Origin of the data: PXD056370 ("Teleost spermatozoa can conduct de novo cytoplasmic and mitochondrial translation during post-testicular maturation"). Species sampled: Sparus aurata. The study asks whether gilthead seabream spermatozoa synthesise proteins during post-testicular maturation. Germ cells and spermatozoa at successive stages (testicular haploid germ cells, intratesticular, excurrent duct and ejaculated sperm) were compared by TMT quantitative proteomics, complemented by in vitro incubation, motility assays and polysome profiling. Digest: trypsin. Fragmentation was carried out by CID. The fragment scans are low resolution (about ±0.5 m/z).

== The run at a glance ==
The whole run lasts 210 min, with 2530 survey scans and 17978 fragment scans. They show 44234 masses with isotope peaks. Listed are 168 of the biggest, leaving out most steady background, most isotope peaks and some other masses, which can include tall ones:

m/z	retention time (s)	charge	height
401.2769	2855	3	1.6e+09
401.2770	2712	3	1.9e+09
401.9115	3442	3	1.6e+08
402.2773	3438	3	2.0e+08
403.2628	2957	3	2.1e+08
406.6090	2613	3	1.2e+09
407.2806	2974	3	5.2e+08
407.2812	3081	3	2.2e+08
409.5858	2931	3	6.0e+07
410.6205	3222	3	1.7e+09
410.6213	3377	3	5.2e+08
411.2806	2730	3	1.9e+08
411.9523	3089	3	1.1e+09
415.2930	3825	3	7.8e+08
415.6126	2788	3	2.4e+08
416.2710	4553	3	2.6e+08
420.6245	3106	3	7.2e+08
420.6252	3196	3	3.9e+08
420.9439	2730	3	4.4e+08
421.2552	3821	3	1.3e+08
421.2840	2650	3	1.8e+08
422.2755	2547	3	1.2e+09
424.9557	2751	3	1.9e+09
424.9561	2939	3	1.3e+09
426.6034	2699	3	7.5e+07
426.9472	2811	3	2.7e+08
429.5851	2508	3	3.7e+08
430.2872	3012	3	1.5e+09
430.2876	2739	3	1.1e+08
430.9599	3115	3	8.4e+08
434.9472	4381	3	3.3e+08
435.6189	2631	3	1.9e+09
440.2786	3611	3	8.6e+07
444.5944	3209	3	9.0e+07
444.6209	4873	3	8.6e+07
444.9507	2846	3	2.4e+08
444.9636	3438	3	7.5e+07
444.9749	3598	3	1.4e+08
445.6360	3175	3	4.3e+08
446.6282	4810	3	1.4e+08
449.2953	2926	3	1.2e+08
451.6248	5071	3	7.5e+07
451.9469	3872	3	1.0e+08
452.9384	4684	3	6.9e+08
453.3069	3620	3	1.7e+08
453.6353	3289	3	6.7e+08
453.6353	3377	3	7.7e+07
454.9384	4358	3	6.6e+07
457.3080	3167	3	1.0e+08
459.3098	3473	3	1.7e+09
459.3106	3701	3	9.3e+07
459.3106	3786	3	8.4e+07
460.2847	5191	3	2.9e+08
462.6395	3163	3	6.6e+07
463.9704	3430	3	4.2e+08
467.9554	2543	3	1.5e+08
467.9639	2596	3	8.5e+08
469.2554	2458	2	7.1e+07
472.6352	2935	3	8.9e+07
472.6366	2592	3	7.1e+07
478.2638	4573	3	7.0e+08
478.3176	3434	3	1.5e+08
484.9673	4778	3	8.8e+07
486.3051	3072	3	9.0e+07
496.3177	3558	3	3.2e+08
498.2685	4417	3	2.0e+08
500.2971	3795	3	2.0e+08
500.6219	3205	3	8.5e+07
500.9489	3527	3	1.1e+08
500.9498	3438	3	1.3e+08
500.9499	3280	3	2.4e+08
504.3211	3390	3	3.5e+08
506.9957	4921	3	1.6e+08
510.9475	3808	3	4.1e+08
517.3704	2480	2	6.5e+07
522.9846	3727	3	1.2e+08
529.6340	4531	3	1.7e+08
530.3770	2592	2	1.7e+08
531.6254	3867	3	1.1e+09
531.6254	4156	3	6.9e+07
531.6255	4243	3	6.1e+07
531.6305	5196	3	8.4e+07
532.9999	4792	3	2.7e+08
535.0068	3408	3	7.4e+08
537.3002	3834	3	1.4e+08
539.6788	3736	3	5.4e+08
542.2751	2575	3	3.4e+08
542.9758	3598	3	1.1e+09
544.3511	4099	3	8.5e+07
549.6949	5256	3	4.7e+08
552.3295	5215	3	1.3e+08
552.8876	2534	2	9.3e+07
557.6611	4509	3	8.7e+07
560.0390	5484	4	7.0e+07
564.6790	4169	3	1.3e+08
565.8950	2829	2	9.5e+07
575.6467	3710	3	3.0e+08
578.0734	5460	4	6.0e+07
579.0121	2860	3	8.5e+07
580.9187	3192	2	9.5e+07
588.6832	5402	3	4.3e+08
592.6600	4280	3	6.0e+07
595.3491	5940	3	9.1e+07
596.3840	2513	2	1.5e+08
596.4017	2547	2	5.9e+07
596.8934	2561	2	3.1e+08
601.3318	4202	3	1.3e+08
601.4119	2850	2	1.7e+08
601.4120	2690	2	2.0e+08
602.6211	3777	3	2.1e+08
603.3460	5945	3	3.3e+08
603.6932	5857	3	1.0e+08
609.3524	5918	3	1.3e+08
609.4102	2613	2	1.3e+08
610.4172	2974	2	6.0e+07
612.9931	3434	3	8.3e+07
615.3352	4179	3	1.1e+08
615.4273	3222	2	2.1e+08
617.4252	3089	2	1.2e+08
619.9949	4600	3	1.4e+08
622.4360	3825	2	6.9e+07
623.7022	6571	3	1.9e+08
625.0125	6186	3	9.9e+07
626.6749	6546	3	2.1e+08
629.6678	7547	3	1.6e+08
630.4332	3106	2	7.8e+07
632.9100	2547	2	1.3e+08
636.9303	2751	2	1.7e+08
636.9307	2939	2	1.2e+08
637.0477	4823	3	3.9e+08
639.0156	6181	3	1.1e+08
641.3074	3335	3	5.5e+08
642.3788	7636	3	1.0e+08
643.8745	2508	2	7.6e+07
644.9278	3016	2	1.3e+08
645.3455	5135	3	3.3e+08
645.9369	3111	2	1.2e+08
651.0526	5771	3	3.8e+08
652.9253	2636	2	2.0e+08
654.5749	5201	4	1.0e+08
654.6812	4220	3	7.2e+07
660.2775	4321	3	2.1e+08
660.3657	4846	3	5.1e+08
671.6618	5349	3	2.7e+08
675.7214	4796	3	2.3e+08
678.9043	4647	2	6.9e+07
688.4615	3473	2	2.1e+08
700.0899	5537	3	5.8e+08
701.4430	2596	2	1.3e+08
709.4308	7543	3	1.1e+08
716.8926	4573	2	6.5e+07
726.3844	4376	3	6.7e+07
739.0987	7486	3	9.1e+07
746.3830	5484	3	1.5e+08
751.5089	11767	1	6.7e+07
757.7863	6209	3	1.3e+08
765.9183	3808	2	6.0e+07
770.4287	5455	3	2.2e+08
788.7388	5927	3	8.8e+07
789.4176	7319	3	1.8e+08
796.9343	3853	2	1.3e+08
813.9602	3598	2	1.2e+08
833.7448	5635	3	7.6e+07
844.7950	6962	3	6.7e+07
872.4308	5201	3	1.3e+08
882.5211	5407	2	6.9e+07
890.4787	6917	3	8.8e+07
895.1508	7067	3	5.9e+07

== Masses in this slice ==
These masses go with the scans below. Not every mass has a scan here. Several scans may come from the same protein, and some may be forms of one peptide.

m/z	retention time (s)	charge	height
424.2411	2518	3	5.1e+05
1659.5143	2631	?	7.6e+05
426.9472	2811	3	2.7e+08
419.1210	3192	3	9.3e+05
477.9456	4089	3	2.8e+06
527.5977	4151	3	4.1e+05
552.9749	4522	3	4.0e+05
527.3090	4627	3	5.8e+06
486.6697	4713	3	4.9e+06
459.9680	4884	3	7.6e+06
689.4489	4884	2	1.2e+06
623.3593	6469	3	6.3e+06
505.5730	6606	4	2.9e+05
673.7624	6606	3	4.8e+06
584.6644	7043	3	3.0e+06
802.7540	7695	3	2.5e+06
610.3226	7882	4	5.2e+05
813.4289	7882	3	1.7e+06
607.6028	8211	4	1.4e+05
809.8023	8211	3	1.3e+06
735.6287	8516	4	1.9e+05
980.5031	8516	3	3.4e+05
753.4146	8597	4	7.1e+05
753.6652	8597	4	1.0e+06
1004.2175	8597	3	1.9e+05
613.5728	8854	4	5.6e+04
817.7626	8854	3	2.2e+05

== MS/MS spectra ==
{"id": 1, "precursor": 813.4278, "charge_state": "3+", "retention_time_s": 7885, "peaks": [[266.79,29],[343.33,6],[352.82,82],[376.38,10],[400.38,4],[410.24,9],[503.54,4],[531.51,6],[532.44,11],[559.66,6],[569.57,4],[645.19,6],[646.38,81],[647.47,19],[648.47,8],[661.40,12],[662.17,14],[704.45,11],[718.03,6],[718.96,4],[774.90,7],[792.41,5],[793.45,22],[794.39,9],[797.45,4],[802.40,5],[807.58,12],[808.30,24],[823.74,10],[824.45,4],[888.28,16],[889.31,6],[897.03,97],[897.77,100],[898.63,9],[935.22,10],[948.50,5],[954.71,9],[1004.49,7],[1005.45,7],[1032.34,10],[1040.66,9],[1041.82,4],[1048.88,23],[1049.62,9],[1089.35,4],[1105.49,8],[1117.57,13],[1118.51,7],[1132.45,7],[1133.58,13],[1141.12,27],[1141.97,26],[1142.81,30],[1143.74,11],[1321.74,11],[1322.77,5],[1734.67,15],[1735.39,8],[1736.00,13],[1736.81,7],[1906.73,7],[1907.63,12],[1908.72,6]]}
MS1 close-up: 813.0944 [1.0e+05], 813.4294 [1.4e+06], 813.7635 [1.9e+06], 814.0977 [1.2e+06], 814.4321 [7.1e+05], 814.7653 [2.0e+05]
Peak annotations:
376.38	y1 +K(+229.16)
532.44	y2 +R
266.79	y2^2
647.47	y3 +D
704.45	y4 +G
352.82	y4^2
410.24	y5^2 +D
948.50	y6 +E
1321.74	y9 +PYL
661.40	y9^2
718.03	y10^2 +L
774.90	y11^2 +N
823.74	y12^2 +P
897.03	y13^2 +F
954.71	y14^2 +D
1048.88	y16^2 +GM
343.33	b1 +(+229.16)-L
400.38	b2 +G
646.38	b4 +MD
793.45	b5 +F
1004.49	b7 +PN
1117.57	b8 +L
1032.34	b16^2
807.58	precursor-H2O^3
648.47	y3 isotope
794.39	b5 isotope
1118.51	b8 isotope
1322.77	y9 isotope
Likeliest peptide: (+229.16)-LGMDFPNLPYLEDGDRK(+229.16)
Reliability: very strong

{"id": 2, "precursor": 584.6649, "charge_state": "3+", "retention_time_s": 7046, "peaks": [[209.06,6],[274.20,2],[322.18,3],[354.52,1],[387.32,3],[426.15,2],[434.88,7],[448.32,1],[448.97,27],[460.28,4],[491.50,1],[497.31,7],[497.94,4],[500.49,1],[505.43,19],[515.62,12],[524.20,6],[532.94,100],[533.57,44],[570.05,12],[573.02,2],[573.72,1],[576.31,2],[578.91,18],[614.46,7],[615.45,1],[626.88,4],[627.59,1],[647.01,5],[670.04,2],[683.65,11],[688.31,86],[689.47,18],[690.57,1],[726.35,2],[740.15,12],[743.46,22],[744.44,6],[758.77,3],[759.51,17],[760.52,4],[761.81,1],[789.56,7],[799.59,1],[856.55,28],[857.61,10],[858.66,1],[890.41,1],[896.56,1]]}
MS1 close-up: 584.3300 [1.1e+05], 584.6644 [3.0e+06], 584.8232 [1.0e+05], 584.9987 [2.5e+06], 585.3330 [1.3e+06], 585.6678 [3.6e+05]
Peak annotations:
387.32	y3 +LVR
614.46	y5 +NL
743.46	y6 +E
856.55	y7 +L
497.31	y8^2 +H
532.94	y9^2 +A
647.01	y11^2 +LD
460.28	b2 +(+229.16)-TE
688.31	b4 +LD
759.51	b5 +A
448.97	b6^2 +H
505.43	b7^2 +L
570.05	b8^2 +E
626.88	b9^2 +N
683.65	b10^2 +L
740.15	b11^2 +L
789.56	b12^2 +V
578.91	precursor-H2O^3
615.45	y5 isotope
689.47	b4 isotope
744.44	y6 isotope
760.52	b5 isotope
857.61	y7 isotope
Likeliest peptide: (+229.16)-TELDAHLENLLVR
Reliability: very strong

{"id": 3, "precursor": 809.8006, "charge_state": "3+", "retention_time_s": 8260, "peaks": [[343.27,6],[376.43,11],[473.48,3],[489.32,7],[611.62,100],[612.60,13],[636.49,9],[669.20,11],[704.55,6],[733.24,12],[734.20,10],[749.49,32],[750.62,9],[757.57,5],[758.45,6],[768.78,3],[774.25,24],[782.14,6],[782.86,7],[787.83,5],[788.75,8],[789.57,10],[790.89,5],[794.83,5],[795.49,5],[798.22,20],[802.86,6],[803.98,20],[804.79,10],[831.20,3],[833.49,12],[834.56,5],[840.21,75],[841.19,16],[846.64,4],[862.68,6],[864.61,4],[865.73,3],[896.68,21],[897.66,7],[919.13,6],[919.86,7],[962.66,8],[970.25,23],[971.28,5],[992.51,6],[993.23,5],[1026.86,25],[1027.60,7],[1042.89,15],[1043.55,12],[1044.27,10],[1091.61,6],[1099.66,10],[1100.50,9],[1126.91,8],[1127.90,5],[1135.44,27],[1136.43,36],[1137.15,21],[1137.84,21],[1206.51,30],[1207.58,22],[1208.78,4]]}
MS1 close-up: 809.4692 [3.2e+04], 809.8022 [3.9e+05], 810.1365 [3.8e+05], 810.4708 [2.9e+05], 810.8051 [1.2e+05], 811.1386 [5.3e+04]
Peak annotations:
376.43	y1 +K(+229.16)
489.32	y2 +I
636.49	y3 +F
749.49	y4 +L
864.61	y5 +D
611.62	y6^2 +K(+229.16)
669.20	y7^2 +D
733.24	y8^2 +E
798.22	y9^2 +E
862.68	y10^2 +E
919.13	y11^2 +L
992.51	y12^2 +F
1042.89	y13^2 +T
343.27	b1 +(+229.16)-L
704.55	b4 +TFL
833.49	b5 +E
962.66	b6 +E
1091.61	b7 +E
1206.51	b8 +D
840.21	b10^2 +K(+229.16)D
896.68	b11^2 +L
970.25	b12^2 +F
1026.86	b13^2 +I
803.98	precursor-H2O^3
750.62	y4 isotope
834.56	b5 isotope
1207.58	b8 isotope
Likeliest peptide: (+229.16)-LTFLEEEDK(+229.16)DLFIK(+229.16)
Reliability: very strong

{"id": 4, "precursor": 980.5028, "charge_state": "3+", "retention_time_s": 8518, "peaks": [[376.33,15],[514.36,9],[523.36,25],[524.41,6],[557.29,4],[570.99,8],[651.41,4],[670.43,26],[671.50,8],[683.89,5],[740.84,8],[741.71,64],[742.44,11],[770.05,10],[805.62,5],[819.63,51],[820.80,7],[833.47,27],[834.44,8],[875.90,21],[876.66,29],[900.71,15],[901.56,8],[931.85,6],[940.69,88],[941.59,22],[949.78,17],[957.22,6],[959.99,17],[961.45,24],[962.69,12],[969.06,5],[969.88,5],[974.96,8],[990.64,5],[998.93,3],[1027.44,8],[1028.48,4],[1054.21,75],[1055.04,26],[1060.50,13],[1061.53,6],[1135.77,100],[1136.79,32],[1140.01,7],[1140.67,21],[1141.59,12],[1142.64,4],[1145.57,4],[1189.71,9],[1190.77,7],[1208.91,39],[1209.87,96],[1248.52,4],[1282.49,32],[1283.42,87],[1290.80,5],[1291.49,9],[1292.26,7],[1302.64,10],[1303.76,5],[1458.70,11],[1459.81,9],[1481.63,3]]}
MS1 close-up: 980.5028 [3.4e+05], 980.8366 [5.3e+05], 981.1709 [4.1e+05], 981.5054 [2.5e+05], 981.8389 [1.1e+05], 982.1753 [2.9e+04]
Peak annotations:
376.33	y1 +K(+229.16)
523.36	y2 +F
670.43	y3 +F
833.47	y4 +Y
961.45	y5 +Q
1060.50	y6 +V
1189.71	y7 +E
1302.64	y8 +L
1458.70	y10 +GV
900.71	y13^2 +PED
957.22	y14^2 +L
1145.57	y17^2 +C(+57.02)TD
514.36	b3 +(+229.16)-NAV
651.41	b4 +H
1027.44	b7 +C(+57.02)TD
1140.67	b8 +L
570.99	b8^2
683.89	b10^2 +PE
1481.63	b11 +D
741.71	b11^2
770.05	b12^2 +G
819.63	b13^2 +V
875.90	b14^2 +L
940.69	b15^2 +E
1054.21	b17^2 +VQ
1135.77	b18^2 +Y
1208.91	b19^2 +F
1282.49	b20^2 +F
524.41	y2 isotope
671.50	y3 isotope
834.44	y4 isotope
1028.48	b7 isotope
1061.53	y6 isotope
1141.59	b8 isotope
1190.77	y7 isotope
1303.76	y8 isotope
1459.81	y10 isotope
Likeliest peptide: (+229.16)-NAVHC(+57.02)TDLPEDGVLEVQYFFK(+229.16)
Reliability: very strong

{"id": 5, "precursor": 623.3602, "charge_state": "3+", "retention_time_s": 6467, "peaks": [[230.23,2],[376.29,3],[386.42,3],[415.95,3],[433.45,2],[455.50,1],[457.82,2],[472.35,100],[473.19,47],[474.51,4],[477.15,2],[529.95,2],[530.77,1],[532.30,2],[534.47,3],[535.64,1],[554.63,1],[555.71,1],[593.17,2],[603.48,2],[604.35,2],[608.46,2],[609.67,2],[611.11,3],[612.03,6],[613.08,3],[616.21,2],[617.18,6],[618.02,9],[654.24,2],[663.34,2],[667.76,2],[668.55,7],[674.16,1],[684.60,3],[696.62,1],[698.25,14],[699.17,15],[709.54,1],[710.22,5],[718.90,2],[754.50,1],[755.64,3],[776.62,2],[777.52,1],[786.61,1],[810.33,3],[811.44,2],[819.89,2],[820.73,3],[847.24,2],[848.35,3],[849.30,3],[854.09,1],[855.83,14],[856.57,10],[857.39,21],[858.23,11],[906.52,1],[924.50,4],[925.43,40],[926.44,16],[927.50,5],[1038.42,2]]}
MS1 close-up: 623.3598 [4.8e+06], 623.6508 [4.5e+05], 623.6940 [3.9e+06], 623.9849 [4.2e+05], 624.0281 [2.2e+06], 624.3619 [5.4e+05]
Peak annotations:
376.29	y1 +K(+229.16)
415.95	y3^2 +K(+229.16)P
472.35	y4^2 +I
603.48	y6^2 +FD
776.62	y8^2 +C(+57.02)W
477.15	b2 +(+229.16)-SC(+57.02)
810.33	b4 +WF
925.43	b5 +D
1038.42	b6 +I
698.25	b7^2 +K(+229.16)
811.44	b4 isotope
926.44	b5 isotope
Likeliest peptide: (+229.16)-SC(+57.02)WFDIK(+229.16)PK(+229.16)
Reliability: very strong

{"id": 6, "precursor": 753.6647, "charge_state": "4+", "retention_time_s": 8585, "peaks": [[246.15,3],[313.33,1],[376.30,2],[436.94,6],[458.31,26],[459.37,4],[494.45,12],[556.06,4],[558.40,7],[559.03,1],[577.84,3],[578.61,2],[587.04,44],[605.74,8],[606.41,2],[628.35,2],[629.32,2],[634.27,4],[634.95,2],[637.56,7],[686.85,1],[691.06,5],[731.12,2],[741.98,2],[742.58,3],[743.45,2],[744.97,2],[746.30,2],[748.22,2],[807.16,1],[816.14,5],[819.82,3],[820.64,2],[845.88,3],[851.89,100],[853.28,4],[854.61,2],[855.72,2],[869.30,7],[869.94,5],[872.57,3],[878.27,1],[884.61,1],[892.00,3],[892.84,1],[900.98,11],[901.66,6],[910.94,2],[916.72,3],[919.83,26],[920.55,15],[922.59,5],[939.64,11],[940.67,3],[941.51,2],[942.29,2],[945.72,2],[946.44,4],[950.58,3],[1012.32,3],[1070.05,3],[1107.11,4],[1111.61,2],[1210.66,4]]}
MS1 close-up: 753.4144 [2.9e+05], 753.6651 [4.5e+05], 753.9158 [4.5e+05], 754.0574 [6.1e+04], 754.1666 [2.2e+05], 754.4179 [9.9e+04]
Peak annotations:
246.15	y2 +AR
458.31	y4 +PD
436.94	y6^2 +GK(+229.16)
494.45	y7^2 +D
558.40	y8^2 +Q
587.04	y9^2 +G
637.56	y10^2 +T
816.14	y13^2 +EEV
900.98	y15^2 +GL
950.58	y16^2 +V
1210.66	b10
919.83	b16^2
1070.05	b19^2 +GQD
939.64	b17-H2O^2
459.37	y4 isotope
Likeliest peptide: (+229.16)-VLLEAGEGLVGLEEVTGQDGK(+229.16)PDAR as its M+1 isotope
Reliability: very strong

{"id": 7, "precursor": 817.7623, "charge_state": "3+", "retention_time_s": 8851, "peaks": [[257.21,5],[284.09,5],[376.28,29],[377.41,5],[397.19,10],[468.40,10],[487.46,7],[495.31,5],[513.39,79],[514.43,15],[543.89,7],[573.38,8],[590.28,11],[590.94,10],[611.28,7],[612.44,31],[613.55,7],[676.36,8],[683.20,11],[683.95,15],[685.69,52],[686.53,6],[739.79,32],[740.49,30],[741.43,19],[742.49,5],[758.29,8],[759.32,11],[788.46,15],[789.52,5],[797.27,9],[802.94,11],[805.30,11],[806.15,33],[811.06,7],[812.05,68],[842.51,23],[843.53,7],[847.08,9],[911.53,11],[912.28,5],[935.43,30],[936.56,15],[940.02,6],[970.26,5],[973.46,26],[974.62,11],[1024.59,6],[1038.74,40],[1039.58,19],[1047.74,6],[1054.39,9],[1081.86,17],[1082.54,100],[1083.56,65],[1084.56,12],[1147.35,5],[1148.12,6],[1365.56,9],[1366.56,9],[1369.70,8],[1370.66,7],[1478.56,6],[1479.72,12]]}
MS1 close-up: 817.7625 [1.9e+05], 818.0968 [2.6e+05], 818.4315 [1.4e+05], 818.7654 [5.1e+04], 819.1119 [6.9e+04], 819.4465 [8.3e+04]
Peak annotations:
376.28	y1 +K(+229.16)
513.39	y2 +H
257.21	y2^2
612.44	y3 +V
741.43	y4 +E
842.51	y5 +T
973.46	y6 +M
487.46	y6^2
543.89	y7^2 +L
1369.70	y9 +PW
685.69	y9^2
759.32	y10^2 +F
940.02	y13^2 +TNF
1054.39	y15^2 +VE
573.38	b3 +(+229.16)-DVE
788.46	b5 +TN
935.43	b6 +F
468.40	b6^2
1082.54	b7 +F
590.28	b8^2 +P
1365.56	b9 +W
683.20	b9^2
739.79	b10^2 +L
805.30	b11^2 +M
970.26	b14^2 +TEV
1038.74	b15^2 +H
495.31	y2-H2O
676.36	y9-H2O^2
847.08	b12-H2O^2
911.53	b13-H2O^2
812.05	precursor-H2O^3
377.41	y1 isotope
514.43	y2 isotope
613.55	y3 isotope
742.49	y4 isotope
789.52	b5 isotope
843.53	y5 isotope
936.56	b6 isotope
974.62	y6 isotope
1083.56	b7 isotope
1366.56	b9 isotope
1370.66	y9 isotope
Likeliest peptide: (+229.16)-DVETNFFPWLMTEVHK(+229.16)
Reliability: very strong

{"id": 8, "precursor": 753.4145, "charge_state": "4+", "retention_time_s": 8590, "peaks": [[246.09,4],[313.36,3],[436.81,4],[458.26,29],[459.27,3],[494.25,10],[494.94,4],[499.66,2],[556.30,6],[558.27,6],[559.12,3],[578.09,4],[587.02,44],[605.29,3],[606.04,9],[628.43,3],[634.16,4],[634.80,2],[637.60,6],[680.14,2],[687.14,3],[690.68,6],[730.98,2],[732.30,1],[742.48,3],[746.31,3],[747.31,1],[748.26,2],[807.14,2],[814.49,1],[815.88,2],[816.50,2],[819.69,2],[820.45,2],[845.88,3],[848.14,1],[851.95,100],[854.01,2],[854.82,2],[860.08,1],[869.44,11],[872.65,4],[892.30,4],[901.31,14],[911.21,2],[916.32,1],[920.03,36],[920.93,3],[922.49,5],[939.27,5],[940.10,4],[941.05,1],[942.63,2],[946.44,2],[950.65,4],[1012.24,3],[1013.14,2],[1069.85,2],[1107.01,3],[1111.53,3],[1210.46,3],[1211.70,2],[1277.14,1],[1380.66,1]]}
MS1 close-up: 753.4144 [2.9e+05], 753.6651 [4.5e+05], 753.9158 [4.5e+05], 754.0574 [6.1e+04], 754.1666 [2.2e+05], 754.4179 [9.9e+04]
Peak annotations:
246.09	y2 +AR
458.26	y4 +PD
436.81	y6^2 +GK(+229.16)
494.25	y7^2 +D
558.27	y8^2 +Q
587.02	y9^2 +G
901.31	y15^2
950.65	y16^2 +V
1111.53	b9
606.04	b10^2 +V
869.44	b15^2
920.03	b16^2 +T
742.48	y12-H2O^2
911.21	b16-H2O^2
459.27	y4 isotope
Likeliest peptide: (+229.16)-VLLEAGEGLVGLEEVTGQDGK(+229.16)PDAR
Reliability: very strong

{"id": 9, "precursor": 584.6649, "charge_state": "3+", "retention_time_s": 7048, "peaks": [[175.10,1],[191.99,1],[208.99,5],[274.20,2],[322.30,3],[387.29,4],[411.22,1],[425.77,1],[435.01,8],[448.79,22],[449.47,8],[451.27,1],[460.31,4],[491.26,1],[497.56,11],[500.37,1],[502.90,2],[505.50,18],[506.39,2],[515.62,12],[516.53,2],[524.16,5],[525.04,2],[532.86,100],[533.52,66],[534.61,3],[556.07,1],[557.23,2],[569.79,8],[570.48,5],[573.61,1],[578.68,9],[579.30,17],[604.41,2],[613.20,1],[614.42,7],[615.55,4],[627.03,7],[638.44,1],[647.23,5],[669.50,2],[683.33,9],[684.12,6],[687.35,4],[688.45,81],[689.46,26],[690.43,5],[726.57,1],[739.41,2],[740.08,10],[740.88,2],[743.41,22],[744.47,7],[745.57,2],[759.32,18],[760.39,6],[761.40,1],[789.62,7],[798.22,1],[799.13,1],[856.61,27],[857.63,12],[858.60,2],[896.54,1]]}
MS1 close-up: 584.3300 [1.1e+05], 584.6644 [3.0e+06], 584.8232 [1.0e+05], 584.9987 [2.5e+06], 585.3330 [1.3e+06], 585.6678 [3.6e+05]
Same precursor as scan 2 and at about the same time. Shared peaks include that scan's b12^2, y3, y5, y6, y7, y8^2, y9^2 and y11^2.
Peak annotations:
274.20	y2 +VR
387.29	y3 +L
614.42	y5 +NL
743.41	y6 +E
856.61	y7 +L
497.56	y8^2 +H
532.86	y9^2 +A
647.23	y11^2 +LD
460.31	b2 +(+229.16)-TE
688.45	b4 +LD
759.32	b5 +A
448.79	b6^2 +H
505.50	b7^2 +L
569.79	b8^2 +E
627.03	b9^2 +N
683.33	b10^2 +L
740.08	b11^2 +L
789.62	b12^2 +V
578.68	precursor-H2O^3
615.55	y5 isotope
689.46	b4 isotope
744.47	y6 isotope
760.39	b5 isotope
857.63	y7 isotope
Likeliest peptide: (+229.16)-TELDAHLENLLVR
Reliability: very strong

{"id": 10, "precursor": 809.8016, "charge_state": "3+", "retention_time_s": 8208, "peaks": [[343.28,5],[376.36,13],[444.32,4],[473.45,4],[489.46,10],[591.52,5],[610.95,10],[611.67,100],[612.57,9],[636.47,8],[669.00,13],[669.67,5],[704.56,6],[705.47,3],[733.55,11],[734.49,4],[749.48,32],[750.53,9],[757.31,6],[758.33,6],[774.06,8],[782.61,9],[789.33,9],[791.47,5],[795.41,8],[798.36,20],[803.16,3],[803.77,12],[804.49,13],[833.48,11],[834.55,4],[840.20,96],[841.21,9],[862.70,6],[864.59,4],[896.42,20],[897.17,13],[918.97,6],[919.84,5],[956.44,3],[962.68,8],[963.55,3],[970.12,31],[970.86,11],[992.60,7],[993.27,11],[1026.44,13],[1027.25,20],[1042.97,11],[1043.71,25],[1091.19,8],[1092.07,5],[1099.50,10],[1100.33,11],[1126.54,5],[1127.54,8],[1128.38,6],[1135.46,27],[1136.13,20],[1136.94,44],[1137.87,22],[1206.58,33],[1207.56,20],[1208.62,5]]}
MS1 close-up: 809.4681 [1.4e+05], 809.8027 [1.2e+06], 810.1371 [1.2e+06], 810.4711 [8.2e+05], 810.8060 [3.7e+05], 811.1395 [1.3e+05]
The same precursor as scan 3. Shared peaks include that scan's y6^2, y7^2, y8^2, y9^2, y10^2, y11^2, y12^2 and y13^2.
Peak annotations:
376.36	y1 +K(+229.16)
636.47	y3 +FI
749.48	y4 +L
864.59	y5 +D
611.67	y6^2 +K(+229.16)
669.00	y7^2 +D
733.55	y8^2 +E
798.36	y9^2 +E
862.70	y10^2 +E
918.97	y11^2 +L
992.60	y12^2 +F
1042.97	y13^2 +T
343.28	b1 +(+229.16)-L
444.32	b2 +T
591.52	b3 +F
704.56	b4 +L
833.48	b5 +E
962.68	b6 +E
1206.58	b8 +ED
782.61	b9^2 +K(+229.16)
840.20	b10^2 +D
896.42	b11^2 +L
970.12	b12^2 +F
1026.44	b13^2 +I
489.46	y2 or y8^3
803.77	precursor-H2O^3
705.47	b4 isotope
750.53	y4 isotope
834.55	b5 isotope
963.55	b6 isotope
1207.56	b8 isotope
Likeliest peptide: (+229.16)-LTFLEEEDK(+229.16)DLFIK(+229.16)
Reliability: very strong

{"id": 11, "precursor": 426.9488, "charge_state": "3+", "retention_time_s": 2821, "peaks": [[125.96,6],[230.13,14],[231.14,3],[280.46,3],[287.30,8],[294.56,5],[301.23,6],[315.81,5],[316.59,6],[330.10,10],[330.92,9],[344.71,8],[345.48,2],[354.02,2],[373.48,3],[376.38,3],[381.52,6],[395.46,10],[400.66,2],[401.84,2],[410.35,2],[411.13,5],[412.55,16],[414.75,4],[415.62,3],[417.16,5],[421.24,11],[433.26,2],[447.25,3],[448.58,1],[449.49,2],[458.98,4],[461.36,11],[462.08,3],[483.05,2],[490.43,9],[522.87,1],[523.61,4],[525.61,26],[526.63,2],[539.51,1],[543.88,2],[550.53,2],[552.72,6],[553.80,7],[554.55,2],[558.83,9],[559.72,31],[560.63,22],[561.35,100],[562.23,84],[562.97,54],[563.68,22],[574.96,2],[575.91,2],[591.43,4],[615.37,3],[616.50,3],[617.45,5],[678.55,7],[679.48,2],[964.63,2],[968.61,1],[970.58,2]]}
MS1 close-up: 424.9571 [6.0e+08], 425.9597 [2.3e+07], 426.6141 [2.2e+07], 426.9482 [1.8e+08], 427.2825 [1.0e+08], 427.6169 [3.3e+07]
Peak annotations: nothing assigned
Likeliest peptide: no confident match

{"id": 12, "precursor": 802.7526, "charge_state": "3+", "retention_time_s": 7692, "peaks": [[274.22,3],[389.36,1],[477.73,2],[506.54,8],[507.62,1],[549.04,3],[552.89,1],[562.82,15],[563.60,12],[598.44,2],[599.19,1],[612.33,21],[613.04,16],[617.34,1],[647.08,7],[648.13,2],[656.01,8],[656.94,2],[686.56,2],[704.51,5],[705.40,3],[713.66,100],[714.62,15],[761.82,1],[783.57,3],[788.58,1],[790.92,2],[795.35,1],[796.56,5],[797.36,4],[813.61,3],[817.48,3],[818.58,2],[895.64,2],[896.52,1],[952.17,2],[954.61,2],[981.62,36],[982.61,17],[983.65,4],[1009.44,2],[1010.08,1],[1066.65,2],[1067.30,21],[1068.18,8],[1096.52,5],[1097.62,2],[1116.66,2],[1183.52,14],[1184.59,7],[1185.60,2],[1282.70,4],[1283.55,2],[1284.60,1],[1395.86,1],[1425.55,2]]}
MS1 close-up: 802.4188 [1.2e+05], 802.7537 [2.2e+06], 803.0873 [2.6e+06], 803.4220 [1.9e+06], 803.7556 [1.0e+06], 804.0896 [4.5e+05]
Peak annotations:
274.22	y2 +VR
981.62	y8
612.33	y10^2 +EI
1183.52	b9
713.66	b11^2 +EI
1067.30	b17^2
1116.66	b18^2 +V
704.51	b11-H2O^2
982.61	y8 isotope
1184.59	b9 isotope
Likeliest peptide: (+42.01)-ERPFLFFFGEIHSRNVNVR
Reliability: very weak

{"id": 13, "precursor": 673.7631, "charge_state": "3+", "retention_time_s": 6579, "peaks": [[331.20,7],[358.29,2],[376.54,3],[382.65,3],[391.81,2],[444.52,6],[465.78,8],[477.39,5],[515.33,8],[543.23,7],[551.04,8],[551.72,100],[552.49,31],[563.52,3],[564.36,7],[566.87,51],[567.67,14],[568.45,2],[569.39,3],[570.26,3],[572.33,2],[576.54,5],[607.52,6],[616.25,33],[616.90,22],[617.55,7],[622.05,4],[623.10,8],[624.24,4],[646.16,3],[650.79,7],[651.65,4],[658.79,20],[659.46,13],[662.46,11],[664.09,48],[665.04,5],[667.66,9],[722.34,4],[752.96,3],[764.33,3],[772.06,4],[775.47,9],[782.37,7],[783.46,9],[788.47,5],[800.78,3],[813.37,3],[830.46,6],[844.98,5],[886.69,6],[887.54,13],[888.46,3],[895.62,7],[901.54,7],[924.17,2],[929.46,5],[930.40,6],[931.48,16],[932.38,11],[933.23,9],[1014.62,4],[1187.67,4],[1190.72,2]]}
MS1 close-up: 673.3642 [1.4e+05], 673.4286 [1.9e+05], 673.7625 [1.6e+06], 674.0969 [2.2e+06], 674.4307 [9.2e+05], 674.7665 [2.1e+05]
Peak annotations:
477.39	y2 +TK(+229.16)
576.54	y3 +V
887.54	y6 +PDV
623.10	y7^2 +K(+229.16)
752.96	y9^2 +FI
788.47	y10^2 +A
331.20	b1 +(+229.16)-T
515.33	b3 +LA
662.46	b4 +F
775.47	b5 +I
566.87	b6^2 +K(+229.16)
772.06	b10^2
358.29	y1-H2O
664.09	b8-H2O^2
667.66	precursor-H2O^3
888.46	y6 isotope
Likeliest peptide: (+229.16)-TLAFIK(+229.16)PDVVTK(+229.16)
Reliability: very strong

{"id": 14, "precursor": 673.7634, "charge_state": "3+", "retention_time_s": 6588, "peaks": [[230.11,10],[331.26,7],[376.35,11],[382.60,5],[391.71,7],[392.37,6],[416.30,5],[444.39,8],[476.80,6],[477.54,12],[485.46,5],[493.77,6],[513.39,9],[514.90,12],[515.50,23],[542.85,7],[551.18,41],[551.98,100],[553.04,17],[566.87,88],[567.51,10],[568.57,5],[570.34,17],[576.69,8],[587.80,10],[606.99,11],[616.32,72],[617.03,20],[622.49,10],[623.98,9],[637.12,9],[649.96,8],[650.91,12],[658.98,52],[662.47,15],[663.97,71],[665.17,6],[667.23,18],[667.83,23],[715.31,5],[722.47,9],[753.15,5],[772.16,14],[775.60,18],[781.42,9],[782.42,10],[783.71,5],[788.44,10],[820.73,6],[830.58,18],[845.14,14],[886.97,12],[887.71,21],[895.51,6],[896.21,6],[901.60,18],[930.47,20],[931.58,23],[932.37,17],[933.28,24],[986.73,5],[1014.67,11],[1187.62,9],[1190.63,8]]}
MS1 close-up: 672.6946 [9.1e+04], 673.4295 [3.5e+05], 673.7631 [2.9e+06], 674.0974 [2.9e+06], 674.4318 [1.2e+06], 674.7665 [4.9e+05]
The same precursor as scan 13 and at about the same time. Shared peaks include scan 13's b5, b6^2, b10^2, y2, y3, y6, y9^2 and y10^2.
Peak annotations:
376.35	y1 +K(+229.16)
477.54	y2 +T
576.69	y3 +V
887.71	y6 +PDV
753.15	y9^2 +FIK(+229.16)
788.44	y10^2 +A
845.14	y11^2 +L
331.26	b1 +(+229.16)-T
515.50	b3 +LA
662.47	b4 +F
775.60	b5 +I
566.87	b6^2 +K(+229.16)
722.47	b9^2 +PDV
772.16	b10^2 +V
663.97	b8-H2O^2
416.30	a2
444.39	b2 or y6^2
Likeliest peptide: (+229.16)-TLAFIK(+229.16)PDVVTK(+229.16)
Reliability: very strong

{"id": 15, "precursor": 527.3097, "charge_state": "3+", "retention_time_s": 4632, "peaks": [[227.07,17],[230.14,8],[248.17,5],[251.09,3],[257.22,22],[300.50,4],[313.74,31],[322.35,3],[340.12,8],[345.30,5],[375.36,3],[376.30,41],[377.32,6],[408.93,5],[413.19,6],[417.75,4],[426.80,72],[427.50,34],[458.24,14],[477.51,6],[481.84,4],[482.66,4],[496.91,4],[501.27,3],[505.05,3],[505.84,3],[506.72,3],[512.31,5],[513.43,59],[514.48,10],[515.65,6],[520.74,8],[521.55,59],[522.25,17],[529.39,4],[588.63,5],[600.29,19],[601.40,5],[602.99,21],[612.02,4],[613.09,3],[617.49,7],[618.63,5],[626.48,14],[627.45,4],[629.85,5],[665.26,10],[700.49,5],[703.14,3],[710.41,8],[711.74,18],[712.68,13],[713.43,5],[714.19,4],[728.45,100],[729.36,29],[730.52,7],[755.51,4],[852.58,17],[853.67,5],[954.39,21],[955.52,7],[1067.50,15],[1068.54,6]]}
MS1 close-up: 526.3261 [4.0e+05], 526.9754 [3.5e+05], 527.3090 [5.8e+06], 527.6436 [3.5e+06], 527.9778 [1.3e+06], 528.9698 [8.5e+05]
Peak annotations:
376.30	y1 +K(+229.16)
513.43	y2 +H
257.22	y2^2
626.48	y3 +L
313.74	y3^2
755.51	y4 +E
852.58	y5 +P
426.80	y5^2
345.30	b1 +(+229.16)-D
458.24	b2 +L
529.39	b3 +A
600.29	b4 +A
728.45	b5 +Q
954.39	b7 +PE
1067.50	b8 +L
602.99	b9^2 +H
710.41	b5-H2O
501.27	a3
521.55	precursor-H2O^3
377.32	y1 isotope
514.48	y2 isotope
601.40	b4 isotope
627.45	y3 isotope
729.36	b5 isotope
853.67	y5 isotope
955.52	b7 isotope
1068.54	b8 isotope
Likeliest peptide: (+229.16)-DLAAQPELHK(+229.16)
Reliability: very strong

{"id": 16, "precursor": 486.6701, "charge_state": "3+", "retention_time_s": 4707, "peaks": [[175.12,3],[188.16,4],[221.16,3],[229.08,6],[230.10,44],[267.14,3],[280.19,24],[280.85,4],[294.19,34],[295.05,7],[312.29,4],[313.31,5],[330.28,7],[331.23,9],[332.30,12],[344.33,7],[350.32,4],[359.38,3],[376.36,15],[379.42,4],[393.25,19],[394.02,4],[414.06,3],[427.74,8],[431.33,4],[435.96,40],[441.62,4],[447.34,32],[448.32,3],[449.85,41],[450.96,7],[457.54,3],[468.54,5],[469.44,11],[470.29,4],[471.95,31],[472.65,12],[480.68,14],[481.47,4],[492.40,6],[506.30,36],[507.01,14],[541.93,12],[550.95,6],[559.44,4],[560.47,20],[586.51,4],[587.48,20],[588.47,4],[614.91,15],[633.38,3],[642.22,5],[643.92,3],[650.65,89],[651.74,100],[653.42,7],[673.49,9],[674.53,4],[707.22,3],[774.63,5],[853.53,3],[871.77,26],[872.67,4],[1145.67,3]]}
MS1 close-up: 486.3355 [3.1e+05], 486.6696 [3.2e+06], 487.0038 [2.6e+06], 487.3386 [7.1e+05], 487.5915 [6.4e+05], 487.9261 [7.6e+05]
Peak annotations:
376.36	y1 +K(+229.16)
447.34	y2 +A
560.47	y3 +I
280.85	y3^2
673.49	y4 +L
774.63	y5 +T
871.77	y6 +P
587.48	b1 +(+229.16)-K(+229.16)
294.19	b1^2
393.25	b3^2 +PT
449.85	b4^2 +L
506.30	b5^2 +I
541.93	b6^2 +A
359.38	y1-NH3
559.44	a1
480.68	precursor-H2O^3
448.32	y2 isotope
588.47	b1 isotope
674.53	y4 isotope
872.67	y6 isotope
Likeliest peptide: (+229.16)-K(+229.16)PTLIAK(+229.16)
Reliability: very strong

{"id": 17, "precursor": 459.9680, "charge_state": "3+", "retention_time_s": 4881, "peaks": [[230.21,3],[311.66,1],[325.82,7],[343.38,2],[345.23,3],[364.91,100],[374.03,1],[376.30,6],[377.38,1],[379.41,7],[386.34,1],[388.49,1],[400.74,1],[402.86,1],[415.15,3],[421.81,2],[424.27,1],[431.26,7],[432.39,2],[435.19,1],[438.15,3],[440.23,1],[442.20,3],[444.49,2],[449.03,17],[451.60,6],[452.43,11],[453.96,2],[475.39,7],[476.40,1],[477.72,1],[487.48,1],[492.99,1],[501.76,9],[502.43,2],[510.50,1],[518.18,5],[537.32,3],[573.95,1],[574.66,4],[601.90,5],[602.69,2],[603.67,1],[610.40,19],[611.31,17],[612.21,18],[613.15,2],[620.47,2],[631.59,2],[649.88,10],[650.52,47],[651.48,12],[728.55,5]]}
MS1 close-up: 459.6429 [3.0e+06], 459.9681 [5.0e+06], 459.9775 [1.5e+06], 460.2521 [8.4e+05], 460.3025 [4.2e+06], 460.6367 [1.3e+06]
Peak annotations:
376.30	y1 +K(+229.16)
475.39	y2 +V
631.59	y4 +GV
728.55	y5 +P
364.91	y5^2
537.32	b3 +(+229.16)-GHL
650.52	b4 +L
325.82	b4^2
452.43	b7^2 +PGV
501.76	b8^2 +V
377.38	y1 isotope
476.40	y2 isotope
651.48	b4 isotope
Likeliest peptide: (+229.16)-GHLLPGVVK(+229.16)
Reliability: very strong

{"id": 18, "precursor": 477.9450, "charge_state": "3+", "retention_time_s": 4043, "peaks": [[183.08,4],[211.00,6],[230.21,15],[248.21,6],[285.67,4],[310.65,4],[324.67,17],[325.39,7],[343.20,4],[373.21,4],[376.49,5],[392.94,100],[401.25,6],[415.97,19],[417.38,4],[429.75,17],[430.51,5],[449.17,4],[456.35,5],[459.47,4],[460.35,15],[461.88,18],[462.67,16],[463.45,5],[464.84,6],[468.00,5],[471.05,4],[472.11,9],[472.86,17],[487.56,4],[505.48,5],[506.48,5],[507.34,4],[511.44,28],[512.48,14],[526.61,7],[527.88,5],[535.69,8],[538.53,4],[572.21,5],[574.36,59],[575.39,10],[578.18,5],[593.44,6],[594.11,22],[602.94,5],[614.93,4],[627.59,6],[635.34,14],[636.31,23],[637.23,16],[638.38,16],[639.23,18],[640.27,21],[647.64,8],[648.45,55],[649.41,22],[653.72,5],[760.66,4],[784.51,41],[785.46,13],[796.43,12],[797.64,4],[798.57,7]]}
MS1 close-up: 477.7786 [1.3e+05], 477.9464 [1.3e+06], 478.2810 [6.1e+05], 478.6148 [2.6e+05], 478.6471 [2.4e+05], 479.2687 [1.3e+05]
Peak annotations:
460.35	y4
574.36	y5 +N
784.51	y7 +PI
392.94	y7^2
511.44	b3 +(+229.16)-IPA
648.45	b4 +H
324.67	b4^2
429.75	b6^2 +PI
472.11	precursor-H2O^3
575.39	y5 isotope
649.41	b4 isotope
785.46	y7 isotope
Likeliest peptide: (+229.16)-IPAHPINPTSR
Reliability: very strong

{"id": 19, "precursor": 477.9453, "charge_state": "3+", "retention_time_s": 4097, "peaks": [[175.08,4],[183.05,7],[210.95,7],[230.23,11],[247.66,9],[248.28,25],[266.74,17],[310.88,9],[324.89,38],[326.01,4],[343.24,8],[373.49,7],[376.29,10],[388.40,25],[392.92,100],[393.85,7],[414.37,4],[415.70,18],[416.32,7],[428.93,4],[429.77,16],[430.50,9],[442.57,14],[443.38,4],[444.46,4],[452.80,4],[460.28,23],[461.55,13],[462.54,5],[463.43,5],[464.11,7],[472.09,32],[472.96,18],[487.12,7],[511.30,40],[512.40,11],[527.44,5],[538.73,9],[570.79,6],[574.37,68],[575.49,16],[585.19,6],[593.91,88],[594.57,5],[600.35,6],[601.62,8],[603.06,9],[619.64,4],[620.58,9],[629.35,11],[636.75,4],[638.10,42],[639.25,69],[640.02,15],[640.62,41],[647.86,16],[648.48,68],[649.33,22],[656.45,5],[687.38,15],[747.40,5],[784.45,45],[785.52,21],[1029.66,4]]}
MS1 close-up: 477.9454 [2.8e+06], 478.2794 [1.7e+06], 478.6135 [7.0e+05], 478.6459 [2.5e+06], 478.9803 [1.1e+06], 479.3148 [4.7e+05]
The same precursor as scan 18. The peaks in common include scan 18's b3, b4, b4^2, b6^2, y4, y5, y7 and y7^2.
Peak annotations:
175.08	y1 +R
460.28	y4 +PTS
574.37	y5 +N
687.38	y6 +I
784.45	y7 +P
392.92	y7^2
461.55	y8^2 +H
343.24	b1 +(+229.16)-I
511.30	b3 +PA
648.48	b4 +H
324.89	b4^2
373.49	b5^2 +P
429.77	b6^2 +I
629.35	b10^2
472.09	precursor-H2O^3
512.40	b3 isotope
575.49	y5 isotope
649.33	b4 isotope
785.52	y7 isotope
Likeliest peptide: (+229.16)-IPAHPINPTSR
Reliability: very strong

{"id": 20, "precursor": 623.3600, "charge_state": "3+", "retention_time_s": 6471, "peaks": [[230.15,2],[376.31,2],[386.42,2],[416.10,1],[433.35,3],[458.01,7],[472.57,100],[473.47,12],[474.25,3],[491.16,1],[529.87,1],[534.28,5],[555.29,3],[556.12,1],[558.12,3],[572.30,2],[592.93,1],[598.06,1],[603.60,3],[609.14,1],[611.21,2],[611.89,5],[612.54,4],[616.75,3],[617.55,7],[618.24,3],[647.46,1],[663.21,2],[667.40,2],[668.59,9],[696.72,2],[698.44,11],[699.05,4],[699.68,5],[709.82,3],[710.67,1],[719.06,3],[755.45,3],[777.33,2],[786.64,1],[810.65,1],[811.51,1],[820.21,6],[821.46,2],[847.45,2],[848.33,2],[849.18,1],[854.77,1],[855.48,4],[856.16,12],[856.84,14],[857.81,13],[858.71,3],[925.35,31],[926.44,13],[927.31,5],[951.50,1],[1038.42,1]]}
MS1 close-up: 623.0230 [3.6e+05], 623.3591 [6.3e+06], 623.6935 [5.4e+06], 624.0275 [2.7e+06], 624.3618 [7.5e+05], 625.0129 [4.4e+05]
The same precursor as scan 5 and at about the same time. The peaks in common include scan 5's b5, b7^2, y1, y4^2 and y6^2.
Peak annotations:
376.31	y1 +K(+229.16)
472.57	y4^2 +IK(+229.16)P
603.60	y6^2 +FD
925.35	b5
698.44	b7^2 +IK(+229.16)
617.55	precursor-H2O^3
926.44	b5 isotope
Likeliest peptide: (+229.16)-SC(+57.02)WFDIK(+229.16)PK(+229.16)
Reliability: very strong

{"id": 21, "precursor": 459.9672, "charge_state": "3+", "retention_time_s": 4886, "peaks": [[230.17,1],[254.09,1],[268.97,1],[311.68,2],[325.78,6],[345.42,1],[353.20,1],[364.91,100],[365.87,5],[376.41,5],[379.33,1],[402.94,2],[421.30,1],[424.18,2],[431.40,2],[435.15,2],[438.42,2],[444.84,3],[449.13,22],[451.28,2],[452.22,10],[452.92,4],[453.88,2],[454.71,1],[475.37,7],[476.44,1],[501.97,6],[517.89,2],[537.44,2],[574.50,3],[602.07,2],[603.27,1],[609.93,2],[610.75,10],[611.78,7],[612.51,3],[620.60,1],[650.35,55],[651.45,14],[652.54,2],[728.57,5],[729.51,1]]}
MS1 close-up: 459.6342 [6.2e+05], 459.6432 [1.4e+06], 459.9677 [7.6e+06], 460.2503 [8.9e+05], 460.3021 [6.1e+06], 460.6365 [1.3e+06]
Same precursor as scan 17 and at about the same time. The peaks in common include that scan's b4, b4^2, b7^2, b8^2, y1, y2, y5 and y5^2.
Peak annotations:
376.41	y1 +K(+229.16)
475.37	y2 +V
574.50	y3 +V
728.57	y5 +PG
364.91	y5^2
650.35	b4
325.78	b4^2
452.22	b7^2 +PGV
501.97	b8^2 +V
476.44	y2 isotope
651.45	b4 isotope
Likeliest peptide: (+229.16)-GHLLPGVVK(+229.16)
Reliability: strong

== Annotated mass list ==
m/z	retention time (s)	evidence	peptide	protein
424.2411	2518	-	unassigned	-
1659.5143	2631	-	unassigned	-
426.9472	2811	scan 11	unassigned	-
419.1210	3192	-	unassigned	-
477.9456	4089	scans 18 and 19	(+229.16)-IPAHPINPTSR	cfap126
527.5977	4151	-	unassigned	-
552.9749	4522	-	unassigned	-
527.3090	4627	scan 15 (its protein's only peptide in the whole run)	(+229.16)-DLAAQPELHK(+229.16)	SACM1L (rests on one peptide)
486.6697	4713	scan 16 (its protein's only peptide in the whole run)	(+229.16)-K(+229.16)PTLIAK(+229.16)	eef1da (rests on one peptide)
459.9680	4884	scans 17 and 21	(+229.16)-GHLLPGVVK(+229.16)	cfap126
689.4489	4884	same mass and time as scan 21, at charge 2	(+229.16)-GHLLPGVVK(+229.16)	cfap126
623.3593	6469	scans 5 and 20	(+229.16)-SC(+57.02)WFDIK(+229.16)PK(+229.16)	GSTM3
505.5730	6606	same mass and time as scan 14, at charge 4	(+229.16)-TLAFIK(+229.16)PDVVTK(+229.16)	NME7
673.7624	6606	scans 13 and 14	(+229.16)-TLAFIK(+229.16)PDVVTK(+229.16)	NME7
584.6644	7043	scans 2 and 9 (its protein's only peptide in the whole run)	(+229.16)-TELDAHLENLLVR	SH3GLB1 (rests on one peptide)
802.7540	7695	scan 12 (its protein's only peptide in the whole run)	(+42.01)-ERPFLFFFGEIHSRNVNVR (only a guess)	EZR, if the peptide is right (rests on one peptide)
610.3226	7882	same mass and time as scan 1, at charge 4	(+229.16)-LGMDFPNLPYLEDGDRK(+229.16)	GSTM3
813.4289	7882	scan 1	(+229.16)-LGMDFPNLPYLEDGDRK(+229.16)	GSTM3
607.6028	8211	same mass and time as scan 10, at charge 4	(+229.16)-LTFLEEEDK(+229.16)DLFIK(+229.16)	DPP3
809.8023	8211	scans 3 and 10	(+229.16)-LTFLEEEDK(+229.16)DLFIK(+229.16)	DPP3
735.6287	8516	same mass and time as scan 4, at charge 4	(+229.16)-NAVHC(+57.02)TDLPEDGVLEVQYFFK(+229.16)	NME7
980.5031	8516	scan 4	(+229.16)-NAVHC(+57.02)TDLPEDGVLEVQYFFK(+229.16)	NME7
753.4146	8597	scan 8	(+229.16)-VLLEAGEGLVGLEEVTGQDGK(+229.16)PDAR	DPP3
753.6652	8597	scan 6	(+229.16)-VLLEAGEGLVGLEEVTGQDGK(+229.16)PDAR as its M+1 isotope	DPP3
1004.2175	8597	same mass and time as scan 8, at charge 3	(+229.16)-VLLEAGEGLVGLEEVTGQDGK(+229.16)PDAR	DPP3
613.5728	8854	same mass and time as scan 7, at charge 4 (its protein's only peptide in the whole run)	(+229.16)-DVETNFFPWLMTEVHK(+229.16)	RSPH3 (rests on one peptide)
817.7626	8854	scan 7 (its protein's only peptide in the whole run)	(+229.16)-DVETNFFPWLMTEVHK(+229.16)	RSPH3 (rests on one peptide)

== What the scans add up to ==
- Scans 1, 5 and 20: 2 peptides of glutathione transferase (GSTM3, A0A671TME4). These scans cover residues 44-69 of its 219 residues.
- Scans 3, 6, 8 and 10: 2 peptides of Dipeptidyl peptidase 3 (DPP3, A0A671VIP8). These scans cover residues 421-434 and 579-603 of its 728 residues.
- Scans 4, 13 and 14: 2 peptides of Nucleoside diphosphate kinase homolog 7 (NME7, A0A671UZ62). These scans cover residues 107-118 and 365-385 of its 389 residues.
- Scans 17, 18, 19 and 21: 2 peptides of Protein Flattop (cfap126, A0A671TSV2). These scans cover residues 63-71 and 89-99 of its 237 residues.